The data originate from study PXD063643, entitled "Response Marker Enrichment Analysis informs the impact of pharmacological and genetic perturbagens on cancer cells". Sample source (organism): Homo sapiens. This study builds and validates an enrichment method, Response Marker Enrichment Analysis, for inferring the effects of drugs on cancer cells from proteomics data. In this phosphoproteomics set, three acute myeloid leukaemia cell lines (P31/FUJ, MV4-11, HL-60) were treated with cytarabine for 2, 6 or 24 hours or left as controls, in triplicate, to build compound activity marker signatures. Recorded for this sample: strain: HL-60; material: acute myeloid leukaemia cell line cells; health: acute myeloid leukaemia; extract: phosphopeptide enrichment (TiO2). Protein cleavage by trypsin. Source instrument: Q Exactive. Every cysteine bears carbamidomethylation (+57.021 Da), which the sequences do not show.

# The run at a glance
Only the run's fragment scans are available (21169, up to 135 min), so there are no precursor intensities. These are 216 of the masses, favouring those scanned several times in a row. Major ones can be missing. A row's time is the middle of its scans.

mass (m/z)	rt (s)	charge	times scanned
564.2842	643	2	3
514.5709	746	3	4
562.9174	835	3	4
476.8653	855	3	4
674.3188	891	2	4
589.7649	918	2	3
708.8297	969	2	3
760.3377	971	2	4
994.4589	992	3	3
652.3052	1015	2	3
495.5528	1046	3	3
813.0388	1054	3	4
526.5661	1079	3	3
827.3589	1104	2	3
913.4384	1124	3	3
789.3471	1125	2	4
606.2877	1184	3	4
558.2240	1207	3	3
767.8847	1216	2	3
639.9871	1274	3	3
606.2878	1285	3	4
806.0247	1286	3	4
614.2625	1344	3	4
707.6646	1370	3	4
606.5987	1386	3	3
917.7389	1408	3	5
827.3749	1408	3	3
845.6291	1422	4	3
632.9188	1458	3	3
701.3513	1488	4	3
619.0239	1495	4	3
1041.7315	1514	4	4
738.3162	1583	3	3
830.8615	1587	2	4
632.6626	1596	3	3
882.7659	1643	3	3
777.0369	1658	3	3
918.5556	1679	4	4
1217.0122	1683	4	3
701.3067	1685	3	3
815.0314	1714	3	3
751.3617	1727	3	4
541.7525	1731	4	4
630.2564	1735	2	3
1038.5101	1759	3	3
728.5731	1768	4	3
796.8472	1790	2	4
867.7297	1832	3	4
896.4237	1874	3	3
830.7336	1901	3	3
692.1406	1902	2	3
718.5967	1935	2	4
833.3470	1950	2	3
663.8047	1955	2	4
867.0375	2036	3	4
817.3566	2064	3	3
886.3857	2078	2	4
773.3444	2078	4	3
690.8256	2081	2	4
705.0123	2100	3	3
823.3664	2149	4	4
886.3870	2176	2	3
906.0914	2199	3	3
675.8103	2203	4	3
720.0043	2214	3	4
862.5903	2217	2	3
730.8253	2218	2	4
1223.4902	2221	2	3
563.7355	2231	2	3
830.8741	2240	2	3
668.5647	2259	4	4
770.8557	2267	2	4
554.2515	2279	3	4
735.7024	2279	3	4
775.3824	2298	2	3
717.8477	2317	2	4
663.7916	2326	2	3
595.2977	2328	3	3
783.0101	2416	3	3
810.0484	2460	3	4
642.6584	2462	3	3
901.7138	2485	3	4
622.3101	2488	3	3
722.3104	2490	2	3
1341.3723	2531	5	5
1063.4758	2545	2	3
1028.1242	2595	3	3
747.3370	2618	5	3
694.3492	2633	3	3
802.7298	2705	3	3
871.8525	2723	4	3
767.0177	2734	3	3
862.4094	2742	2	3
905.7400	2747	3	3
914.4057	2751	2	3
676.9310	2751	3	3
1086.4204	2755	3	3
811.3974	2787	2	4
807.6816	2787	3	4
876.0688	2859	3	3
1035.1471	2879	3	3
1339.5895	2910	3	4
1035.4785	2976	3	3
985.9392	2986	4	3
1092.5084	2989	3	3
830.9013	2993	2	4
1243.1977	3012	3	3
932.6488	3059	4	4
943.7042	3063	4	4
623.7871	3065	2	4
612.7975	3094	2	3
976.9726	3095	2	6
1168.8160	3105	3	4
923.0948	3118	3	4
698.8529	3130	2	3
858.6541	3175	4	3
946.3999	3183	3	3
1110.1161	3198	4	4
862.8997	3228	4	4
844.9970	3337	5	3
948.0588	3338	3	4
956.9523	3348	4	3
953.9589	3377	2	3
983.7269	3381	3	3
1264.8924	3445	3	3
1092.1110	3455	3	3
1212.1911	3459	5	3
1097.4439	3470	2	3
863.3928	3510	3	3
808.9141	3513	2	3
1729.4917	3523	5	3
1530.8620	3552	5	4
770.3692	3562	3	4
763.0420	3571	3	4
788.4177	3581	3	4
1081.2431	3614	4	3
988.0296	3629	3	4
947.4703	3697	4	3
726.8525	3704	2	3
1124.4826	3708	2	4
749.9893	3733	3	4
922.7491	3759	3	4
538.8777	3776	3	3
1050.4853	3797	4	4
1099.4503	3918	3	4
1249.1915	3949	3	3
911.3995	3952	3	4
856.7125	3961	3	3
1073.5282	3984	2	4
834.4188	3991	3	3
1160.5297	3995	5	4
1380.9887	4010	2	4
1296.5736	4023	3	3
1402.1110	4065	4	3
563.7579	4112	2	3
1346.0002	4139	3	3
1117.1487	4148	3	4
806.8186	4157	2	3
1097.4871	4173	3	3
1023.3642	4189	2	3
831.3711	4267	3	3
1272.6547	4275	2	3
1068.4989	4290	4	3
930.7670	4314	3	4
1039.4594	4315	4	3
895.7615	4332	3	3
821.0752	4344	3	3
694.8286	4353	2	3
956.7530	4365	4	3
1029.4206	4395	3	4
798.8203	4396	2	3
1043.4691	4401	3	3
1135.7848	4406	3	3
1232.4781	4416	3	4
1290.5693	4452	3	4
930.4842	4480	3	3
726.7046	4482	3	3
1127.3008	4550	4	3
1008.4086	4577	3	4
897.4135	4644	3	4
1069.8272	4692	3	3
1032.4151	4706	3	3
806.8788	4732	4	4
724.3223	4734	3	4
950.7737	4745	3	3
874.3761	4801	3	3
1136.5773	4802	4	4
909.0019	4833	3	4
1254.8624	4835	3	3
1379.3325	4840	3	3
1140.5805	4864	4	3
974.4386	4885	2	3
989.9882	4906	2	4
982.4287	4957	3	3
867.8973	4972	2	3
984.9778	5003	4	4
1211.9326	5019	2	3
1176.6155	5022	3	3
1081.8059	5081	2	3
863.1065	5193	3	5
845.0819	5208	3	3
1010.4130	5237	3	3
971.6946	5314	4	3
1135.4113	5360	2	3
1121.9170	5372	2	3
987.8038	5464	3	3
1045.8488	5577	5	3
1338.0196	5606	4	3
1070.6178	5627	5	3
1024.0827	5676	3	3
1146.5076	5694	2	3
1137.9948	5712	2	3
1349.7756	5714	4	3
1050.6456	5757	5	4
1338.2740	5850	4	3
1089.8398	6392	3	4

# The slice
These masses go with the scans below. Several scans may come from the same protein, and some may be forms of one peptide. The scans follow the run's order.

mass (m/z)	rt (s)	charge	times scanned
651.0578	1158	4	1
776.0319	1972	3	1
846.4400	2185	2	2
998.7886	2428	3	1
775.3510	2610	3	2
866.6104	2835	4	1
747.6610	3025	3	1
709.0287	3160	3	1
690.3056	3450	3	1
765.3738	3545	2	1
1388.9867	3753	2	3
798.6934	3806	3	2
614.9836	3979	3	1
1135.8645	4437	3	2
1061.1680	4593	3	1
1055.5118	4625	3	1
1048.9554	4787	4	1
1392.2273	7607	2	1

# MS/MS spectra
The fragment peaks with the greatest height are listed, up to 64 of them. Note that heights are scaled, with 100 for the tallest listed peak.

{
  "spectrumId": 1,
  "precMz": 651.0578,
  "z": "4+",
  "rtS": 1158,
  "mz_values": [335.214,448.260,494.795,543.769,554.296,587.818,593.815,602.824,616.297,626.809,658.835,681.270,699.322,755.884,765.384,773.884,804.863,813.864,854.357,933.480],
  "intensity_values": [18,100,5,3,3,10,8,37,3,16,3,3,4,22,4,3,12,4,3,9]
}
Best match: SRS[+79.9663]PITTNHRPS[+79.9663]PDPEQRPLR
Probability correct: 30%
Close rivals: S[+79.9663]RSPITTNHRPS[+79.9663]PDPEQRPLR 5%; S[+79.9663]RS[+79.9663]PITTNHRPSPDPEQRPLR 5%; none of these 60%
Fragment matches (top candidate): y5^2 at 335.214 | y7^2 at 448.260 | y9^2 at 554.296 | b14-H3PO4^2 at 804.863

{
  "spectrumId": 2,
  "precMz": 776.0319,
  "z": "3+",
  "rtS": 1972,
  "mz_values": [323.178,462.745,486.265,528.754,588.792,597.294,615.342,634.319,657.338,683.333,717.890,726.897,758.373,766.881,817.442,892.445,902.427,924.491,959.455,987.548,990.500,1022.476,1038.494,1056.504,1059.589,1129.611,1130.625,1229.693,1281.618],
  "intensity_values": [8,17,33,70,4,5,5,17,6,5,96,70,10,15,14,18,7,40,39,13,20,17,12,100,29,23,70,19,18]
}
Best match: FTPVASKFS[+79.9663]PGAPGGSGSQPNQK
Probability correct: 75%
Close rivals: FTPVAS[+79.9663]KFSPGAPGGSGSQPNQK 10%
Fragment matches (top candidate): y4 at 486.265 | y11^2 at 528.754 | y5-NH3 at 597.294 | y7 at 758.373 | y19-H3PO4^2 at 892.445 | y9 at 902.427 | y10 at 959.455 | y21-H3PO4^2 at 990.500 | y11-H2O at 1038.494 | y11 at 1056.504 | y14 at 1281.618

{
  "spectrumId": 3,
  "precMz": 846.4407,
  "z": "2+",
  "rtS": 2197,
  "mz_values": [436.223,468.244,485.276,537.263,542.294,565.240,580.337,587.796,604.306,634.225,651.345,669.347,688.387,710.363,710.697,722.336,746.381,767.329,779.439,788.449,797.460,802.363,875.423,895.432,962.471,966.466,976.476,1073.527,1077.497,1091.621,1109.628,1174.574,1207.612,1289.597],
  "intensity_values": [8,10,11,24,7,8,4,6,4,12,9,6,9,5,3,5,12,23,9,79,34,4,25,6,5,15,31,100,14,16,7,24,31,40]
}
Best match: SLGNILQAKPTSS[+79.9663]PAK
Probability correct: 50%
Close rivals: SLGNILQAKPTS[+79.9663]SPAK 25%; SLGNILQAKPT[+79.9663]SSPAK 15%
Fragment matches (top candidate): b5-NH3 at 468.244 | b5 at 485.276 | b6-H2O at 580.337 | y11^2 at 604.306 | y7-H3PO4 at 669.347 | y14^2 at 746.381 | y7 at 767.329 | b8-H2O at 779.439 | b8 at 797.460 | y8 at 895.432 | y9 at 966.466 | y10-NH3 at 1077.497 | y11-H3PO4 at 1109.628 | y11 at 1207.612

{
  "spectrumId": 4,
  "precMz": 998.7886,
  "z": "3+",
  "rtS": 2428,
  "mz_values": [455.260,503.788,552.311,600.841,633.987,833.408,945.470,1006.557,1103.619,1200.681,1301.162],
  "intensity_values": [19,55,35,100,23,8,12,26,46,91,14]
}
Best match: SKGSLEITES[+79.9663]QS[+79.9663]ADAEPPPPPKPDLSR with an M+1 precursor
Probability correct: 10%
Close rivals: S[+79.9663]KGS[+79.9663]LEITESQSADAEPPPPPKPDLSR with an M+1 precursor 10%; S[+79.9663]KGSLEITESQS[+79.9663]ADAEPPPPPKPDLSR with an M+1 precursor 10%; S[+79.9663]KGSLEITES[+79.9663]QSADAEPPPPPKPDLSR with an M+1 precursor 10%; none of these 60%
Fragment matches (top candidate): y8^2 at 455.260 | y9^2 at 503.788 | y10^2 at 552.311 | y11^2 at 600.841 | b9 at 945.470 | y9 at 1006.557 | y10 at 1103.619 | y11 at 1200.681

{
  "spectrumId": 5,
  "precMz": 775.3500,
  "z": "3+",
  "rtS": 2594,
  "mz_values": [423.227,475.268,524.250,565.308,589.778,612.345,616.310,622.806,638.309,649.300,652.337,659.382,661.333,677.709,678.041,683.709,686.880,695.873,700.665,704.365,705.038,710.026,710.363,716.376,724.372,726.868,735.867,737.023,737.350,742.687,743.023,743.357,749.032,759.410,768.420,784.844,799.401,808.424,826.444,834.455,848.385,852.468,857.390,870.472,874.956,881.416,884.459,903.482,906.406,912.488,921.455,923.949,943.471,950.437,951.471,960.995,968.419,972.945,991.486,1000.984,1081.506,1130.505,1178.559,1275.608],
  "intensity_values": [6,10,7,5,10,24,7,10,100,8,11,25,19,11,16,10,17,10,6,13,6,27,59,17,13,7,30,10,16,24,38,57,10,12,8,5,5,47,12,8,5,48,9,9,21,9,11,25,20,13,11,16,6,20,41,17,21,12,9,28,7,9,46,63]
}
Best match: none found

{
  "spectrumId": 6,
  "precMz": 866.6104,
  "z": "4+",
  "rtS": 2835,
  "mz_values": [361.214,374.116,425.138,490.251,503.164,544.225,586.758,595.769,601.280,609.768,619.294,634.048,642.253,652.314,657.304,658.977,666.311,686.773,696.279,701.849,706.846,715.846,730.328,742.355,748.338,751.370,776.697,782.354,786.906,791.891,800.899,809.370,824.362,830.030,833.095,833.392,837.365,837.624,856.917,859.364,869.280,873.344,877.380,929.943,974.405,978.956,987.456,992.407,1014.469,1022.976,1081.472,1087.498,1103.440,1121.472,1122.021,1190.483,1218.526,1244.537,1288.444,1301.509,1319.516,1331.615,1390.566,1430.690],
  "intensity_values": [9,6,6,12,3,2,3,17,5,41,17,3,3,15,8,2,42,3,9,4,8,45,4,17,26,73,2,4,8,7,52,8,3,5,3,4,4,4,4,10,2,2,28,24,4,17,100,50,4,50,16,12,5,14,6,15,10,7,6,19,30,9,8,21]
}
Best match: unidentified

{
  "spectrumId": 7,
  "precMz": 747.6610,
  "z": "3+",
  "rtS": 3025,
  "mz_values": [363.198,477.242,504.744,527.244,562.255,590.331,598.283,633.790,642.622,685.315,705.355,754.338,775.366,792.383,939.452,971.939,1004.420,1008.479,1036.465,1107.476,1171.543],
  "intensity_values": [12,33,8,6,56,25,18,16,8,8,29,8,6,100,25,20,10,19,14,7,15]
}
Best match: LSPPSSSAASSYS[+79.9663]FSDLNSTR
Probability correct: 75%
Close rivals: none of these 25%
Fragment matches: y3 at 363.198 | y4 at 477.242 | y9-H3PO4^2 at 504.744 | int(PPSSSA) at 527.244 | y5 at 590.331 | y6 at 705.355 | y7-NH3 at 775.366 | y7 at 792.383 | y8 at 939.452 | y19-H3PO4^2 at 971.939 | y9-H3PO4 at 1008.479 | y10-H3PO4 at 1171.543

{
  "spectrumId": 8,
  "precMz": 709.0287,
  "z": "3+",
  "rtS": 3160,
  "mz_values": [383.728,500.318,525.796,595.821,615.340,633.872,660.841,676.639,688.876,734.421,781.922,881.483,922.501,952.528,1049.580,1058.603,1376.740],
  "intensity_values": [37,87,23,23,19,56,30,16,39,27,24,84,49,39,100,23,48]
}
Best match: PS[+79.9663]PAISVSVSAPAFYAPQKK
Probability correct: 45%
Close rivals: PSPAIS[+79.9663]VSVSAPAFYAPQKK 15%; PSPAISVS[+79.9663]VSAPAFYAPQKK 15%; PSPAISVSVS[+79.9663]APAFYAPQKK 15%
Fragment matches (top candidate): y4 at 500.318 | y11-NH3^2 at 595.821 | y6 at 734.421 | y15-NH3^2 at 781.922 | y7 at 881.483 | y18-NH3^2 at 922.501 | y8 at 952.528 | y9 at 1049.580

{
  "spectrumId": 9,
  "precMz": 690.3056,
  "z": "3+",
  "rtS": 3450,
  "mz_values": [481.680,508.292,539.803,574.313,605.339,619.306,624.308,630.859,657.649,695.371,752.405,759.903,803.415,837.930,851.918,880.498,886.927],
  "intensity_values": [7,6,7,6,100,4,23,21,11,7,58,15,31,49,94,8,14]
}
Best match: T[+79.9663]PSSEEIS[+79.9663]PTKFPGLYR
Probability correct: 60%
Close rivals: TPS[+79.9663]SEEIS[+79.9663]PTKFPGLYR 30%; TPSS[+79.9663]EEIS[+79.9663]PTKFPGLYR 5%
Fragment matches (top candidate): y4 at 508.292 | y9^2 at 539.803 | y10-H3PO4^2 at 574.313 | y5 at 605.339 | y11-H3PO4^2 at 630.859 | prec-H3PO4^3 at 657.649 | y12-H3PO4^2 at 695.371 | y6 at 752.405 | y13-H3PO4^2 at 759.903 | y14-H3PO4^2 at 803.415 | y7 at 880.498

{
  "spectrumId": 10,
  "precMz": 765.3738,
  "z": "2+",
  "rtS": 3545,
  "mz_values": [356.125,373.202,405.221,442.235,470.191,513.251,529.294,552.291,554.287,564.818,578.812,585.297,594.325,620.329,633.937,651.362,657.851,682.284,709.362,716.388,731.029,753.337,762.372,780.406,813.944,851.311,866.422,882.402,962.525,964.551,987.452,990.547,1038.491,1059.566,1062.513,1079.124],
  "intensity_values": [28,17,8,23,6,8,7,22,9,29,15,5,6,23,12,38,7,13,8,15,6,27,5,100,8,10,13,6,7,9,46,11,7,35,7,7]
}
Best match: APVHFVEPLS[+79.9663]PTGV
Probability correct: 99%
Fragment matches: y4 at 373.202 | b4 at 405.221 | y5-H3PO4 at 442.235 | b5 at 552.291 | b11-H3PO4^2 at 578.812 | b6 at 651.362 | b13-H3PO4^2 at 657.851 | int(PVHFVE) at 709.362 | prec-H3PO4^2 at 716.388 | b7 at 780.406 | b9 at 990.547 | b10-H3PO4 at 1059.566

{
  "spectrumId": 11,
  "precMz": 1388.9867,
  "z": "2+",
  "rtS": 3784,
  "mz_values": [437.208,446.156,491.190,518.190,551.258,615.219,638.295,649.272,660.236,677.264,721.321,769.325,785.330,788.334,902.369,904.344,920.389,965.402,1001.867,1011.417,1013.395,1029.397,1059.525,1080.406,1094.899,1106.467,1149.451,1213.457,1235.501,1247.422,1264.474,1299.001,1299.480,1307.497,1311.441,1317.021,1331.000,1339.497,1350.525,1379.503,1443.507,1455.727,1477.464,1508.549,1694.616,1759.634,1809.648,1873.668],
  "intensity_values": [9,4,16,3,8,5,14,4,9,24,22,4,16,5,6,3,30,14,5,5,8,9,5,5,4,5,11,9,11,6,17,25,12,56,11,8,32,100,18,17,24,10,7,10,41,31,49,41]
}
Best match: no reliable match

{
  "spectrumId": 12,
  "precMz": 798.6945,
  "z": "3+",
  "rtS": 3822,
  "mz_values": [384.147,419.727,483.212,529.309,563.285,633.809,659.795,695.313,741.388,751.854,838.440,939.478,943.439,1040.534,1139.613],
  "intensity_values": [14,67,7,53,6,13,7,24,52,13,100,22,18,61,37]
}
Best match: S[+79.9663]FSTGSDLGHWVTTPPDIPGSR
Probability correct: 30%
Close rivals: SFS[+79.9663]TGSDLGHWVTTPPDIPGSR 25%; SFSTGS[+79.9663]DLGHWVTTPPDIPGSR 20%; SFST[+79.9663]GSDLGHWVTTPPDIPGSR 15%
Fragment matches (top candidate): y8^2 at 419.727 | y5 at 529.309 | y7 at 741.388 | y8 at 838.440 | y10 at 1040.534 | y11 at 1139.613

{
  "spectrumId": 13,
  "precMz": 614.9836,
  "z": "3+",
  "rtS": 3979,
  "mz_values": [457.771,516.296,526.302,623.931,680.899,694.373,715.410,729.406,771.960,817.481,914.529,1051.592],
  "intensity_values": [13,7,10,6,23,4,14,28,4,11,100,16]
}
Best match: DSLS[+79.9663]PVLHPSDLILTR
Probability correct: 85%
Close rivals: none of these 15%
Fragment matches: y8^2 at 457.771 | y9^2 at 526.302 | y12^2 at 680.899 | b7-H3PO4 at 694.373 | y13-H3PO4^2 at 715.410 | y14-H3PO4^2 at 771.960 | y7 at 817.481 | y8 at 914.529 | y9 at 1051.592

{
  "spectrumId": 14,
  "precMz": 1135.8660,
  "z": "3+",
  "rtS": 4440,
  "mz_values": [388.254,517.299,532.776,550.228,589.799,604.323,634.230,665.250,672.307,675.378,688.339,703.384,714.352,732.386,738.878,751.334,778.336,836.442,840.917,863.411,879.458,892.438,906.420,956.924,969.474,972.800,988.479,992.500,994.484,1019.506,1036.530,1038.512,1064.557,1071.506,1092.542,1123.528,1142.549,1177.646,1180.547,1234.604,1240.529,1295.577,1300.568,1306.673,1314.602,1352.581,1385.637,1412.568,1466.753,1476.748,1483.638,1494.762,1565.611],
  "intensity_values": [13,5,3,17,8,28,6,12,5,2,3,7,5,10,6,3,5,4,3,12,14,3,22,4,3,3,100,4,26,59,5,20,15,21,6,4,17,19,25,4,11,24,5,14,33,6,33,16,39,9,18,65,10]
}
Best match: LTPRPSPSPMIESTPMSIAGDAT[+79.9663]PLLDEMDR
Probability correct: 90%
Fragment matches: b10^2 at 532.776 | y4 at 550.228 | y5 at 665.250 | b14-H2O^2 at 738.878 | y6 at 778.336 | y8 at 988.479 | b10 at 1064.557 | y9-H3PO4 at 1071.506 | y10-H3PO4 at 1142.549 | b11 at 1177.646 | y10 at 1240.529 | b12 at 1306.673 | b25^2 at 1314.602 | y13-H3PO4 at 1385.637 | y12 at 1412.568 | b14-H2O at 1476.748 | y13 at 1483.638 | b14 at 1494.762

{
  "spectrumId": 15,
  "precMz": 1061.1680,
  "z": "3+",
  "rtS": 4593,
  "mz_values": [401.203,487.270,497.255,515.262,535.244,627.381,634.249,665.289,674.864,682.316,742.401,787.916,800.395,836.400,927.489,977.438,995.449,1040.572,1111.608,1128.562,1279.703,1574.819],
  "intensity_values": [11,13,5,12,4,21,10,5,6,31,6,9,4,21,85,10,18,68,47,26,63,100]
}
Best match: VTAGWPSEPGQGDLNPES[+79.9663]PAALGQDLLEPR
Probability correct: 90%
Fragment matches: b5-H2O at 497.255 | b5 at 515.262 | y5 at 627.381 | y13-H3PO4^2 at 674.864 | y6 at 742.401 | y15-H3PO4^2 at 787.916 | y8 at 927.489 | y9 at 1040.572 | y10 at 1111.608 | y22-H3PO4^2 at 1128.562 | y12 at 1279.703 | y15-H3PO4 at 1574.819

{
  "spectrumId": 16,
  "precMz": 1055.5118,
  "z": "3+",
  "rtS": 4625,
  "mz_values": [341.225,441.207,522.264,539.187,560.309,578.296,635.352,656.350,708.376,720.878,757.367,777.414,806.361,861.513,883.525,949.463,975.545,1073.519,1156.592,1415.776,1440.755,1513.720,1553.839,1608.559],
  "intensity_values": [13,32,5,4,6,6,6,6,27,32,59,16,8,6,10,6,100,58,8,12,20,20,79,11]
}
Best match: VLGDHLLLDPTHELPPYT[+79.9663]PPPMLS[+79.9663]PVR
Probability correct: 80%
Close rivals: VLGDHLLLDPTHELPPY[+79.9663]TPPPMLS[+79.9663]PVR 10%
Fragment matches (top candidate): b5 at 522.264 | int(PPYT[+79.9663]) at 539.187 | int(PTHEL) at 578.296 | b6 at 635.352 | b12^2 at 656.350 | b13^2 at 720.878 | y13-H3PO4^2 at 757.367 | b14^2 at 777.414 | y13^2 at 806.361 | b8 at 861.513 | y9-H3PO4 at 975.545 | y9 at 1073.519 | b13 at 1440.755 | y13-H3PO4 at 1513.720 | b14 at 1553.839

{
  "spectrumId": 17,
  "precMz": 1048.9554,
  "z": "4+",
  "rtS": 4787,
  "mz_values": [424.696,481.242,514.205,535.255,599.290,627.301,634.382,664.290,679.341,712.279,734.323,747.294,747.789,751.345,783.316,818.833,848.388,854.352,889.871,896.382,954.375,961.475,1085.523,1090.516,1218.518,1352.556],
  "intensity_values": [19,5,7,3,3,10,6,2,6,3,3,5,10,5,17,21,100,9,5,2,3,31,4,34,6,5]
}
Best match: DPSVDITQDLVDESEEERFDDM[+15.9949]SS[+79.9663]PGLELPSCELSR
Probability correct: 35%
Close rivals: DPSVDITQDLVDES[+79.9663]EEERFDDM[+15.9949]SSPGLELPSCELSR 10%; DPSVDITQDLVDESEEERFDDM[+15.9949]S[+79.9663]SPGLELPSCELSR 10%; DPSVDIT[+79.9663]QDLVDESEEERFDDM[+15.9949]SSPGLELPSCELSR 5%; none of these 40%
Fragment matches (top candidate): y7^2 at 424.696 | y8^2 at 481.242 | b5 at 514.205 | b6 at 627.301 | y12^2 at 679.341 | y6-NH3 at 734.323 | y6 at 751.345 | y7 at 848.388 | y8 at 961.475 | y9 at 1090.516

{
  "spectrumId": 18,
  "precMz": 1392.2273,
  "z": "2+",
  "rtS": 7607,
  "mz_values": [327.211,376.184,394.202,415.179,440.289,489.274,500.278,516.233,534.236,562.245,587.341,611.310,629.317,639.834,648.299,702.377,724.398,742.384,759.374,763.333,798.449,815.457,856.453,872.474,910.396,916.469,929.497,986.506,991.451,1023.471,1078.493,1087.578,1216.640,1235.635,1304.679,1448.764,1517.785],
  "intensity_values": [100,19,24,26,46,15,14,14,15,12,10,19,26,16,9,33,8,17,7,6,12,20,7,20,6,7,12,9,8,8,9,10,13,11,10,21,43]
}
Best match: NVLIFDLGGGTFDVSILTIEDGIFEV
Probability correct: 90%
Fragment matches: y3-H2O at 376.184 | y3 at 394.202 | int(IEDG) at 415.179 | b4 at 440.289 | y4-H2O at 489.274 | b6 at 702.377 | b7-NH3 at 798.449 | b7 at 815.457 | b8 at 872.474 | b9 at 929.497 | b11 at 1087.578 | b12-H2O at 1216.640 | b14 at 1448.764 | b15-H2O at 1517.785

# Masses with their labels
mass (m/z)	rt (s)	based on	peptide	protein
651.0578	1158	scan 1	SRS[+79.9663]PITTNHRPS[+79.9663]PDPEQRPLR (only a guess)	ETV6, if the peptide is right
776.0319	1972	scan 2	FTPVASKFS[+79.9663]PGAPGGSGSQPNQK (site uncertain)	ZYX
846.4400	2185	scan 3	SLGNILQAKPTSS[+79.9663]PAK (site uncertain)	TCOF1
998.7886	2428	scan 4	SKGSLEITES[+79.9663]QS[+79.9663]ADAEPPPPPKPDLSR with an M+1 precursor (only a guess)	ZDHHC5, if the peptide is right
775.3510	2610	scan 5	unassigned	-
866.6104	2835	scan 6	unassigned	-
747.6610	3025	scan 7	LSPPSSSAASSYS[+79.9663]FSDLNSTR (uncertain)	EMD, if the peptide is right
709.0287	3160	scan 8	PS[+79.9663]PAISVSVSAPAFYAPQKK (site uncertain)	ZYX
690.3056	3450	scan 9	T[+79.9663]PSSEEIS[+79.9663]PTKFPGLYR (site uncertain)	RALBP1
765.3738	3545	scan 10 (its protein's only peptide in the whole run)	APVHFVEPLS[+79.9663]PTGV	CAMSAP1 (rests on one peptide)
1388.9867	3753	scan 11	unassigned	-
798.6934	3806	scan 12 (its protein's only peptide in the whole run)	S[+79.9663]FSTGSDLGHWVTTPPDIPGSR (site uncertain)	SLC25A46 (rests on one peptide)
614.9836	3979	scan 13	DSLS[+79.9663]PVLHPSDLILTR	GPN1
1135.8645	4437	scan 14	LTPRPSPSPMIESTPMSIAGDAT[+79.9663]PLLDEMDR	SUPT6H
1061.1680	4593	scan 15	VTAGWPSEPGQGDLNPES[+79.9663]PAALGQDLLEPR	RREB1
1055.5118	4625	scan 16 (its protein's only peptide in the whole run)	VLGDHLLLDPTHELPPYT[+79.9663]PPPMLS[+79.9663]PVR (site uncertain)	TRERF1 (rests on one peptide)
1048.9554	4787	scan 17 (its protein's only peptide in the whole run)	DPSVDITQDLVDESEEERFDDM[+15.9949]SS[+79.9663]PGLELPSCELSR (only a guess)	PPP4R3A, if the peptide is right (rests on one peptide)
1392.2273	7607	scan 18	NVLIFDLGGGTFDVSILTIEDGIFEV	HSPA8 (or a close relative)

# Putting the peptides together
- Scans 2 and 8: 2 peptides of Zyxin (ZYX, Q15942). These scans cover residues 6-25 and 273-295 of its 572 residues.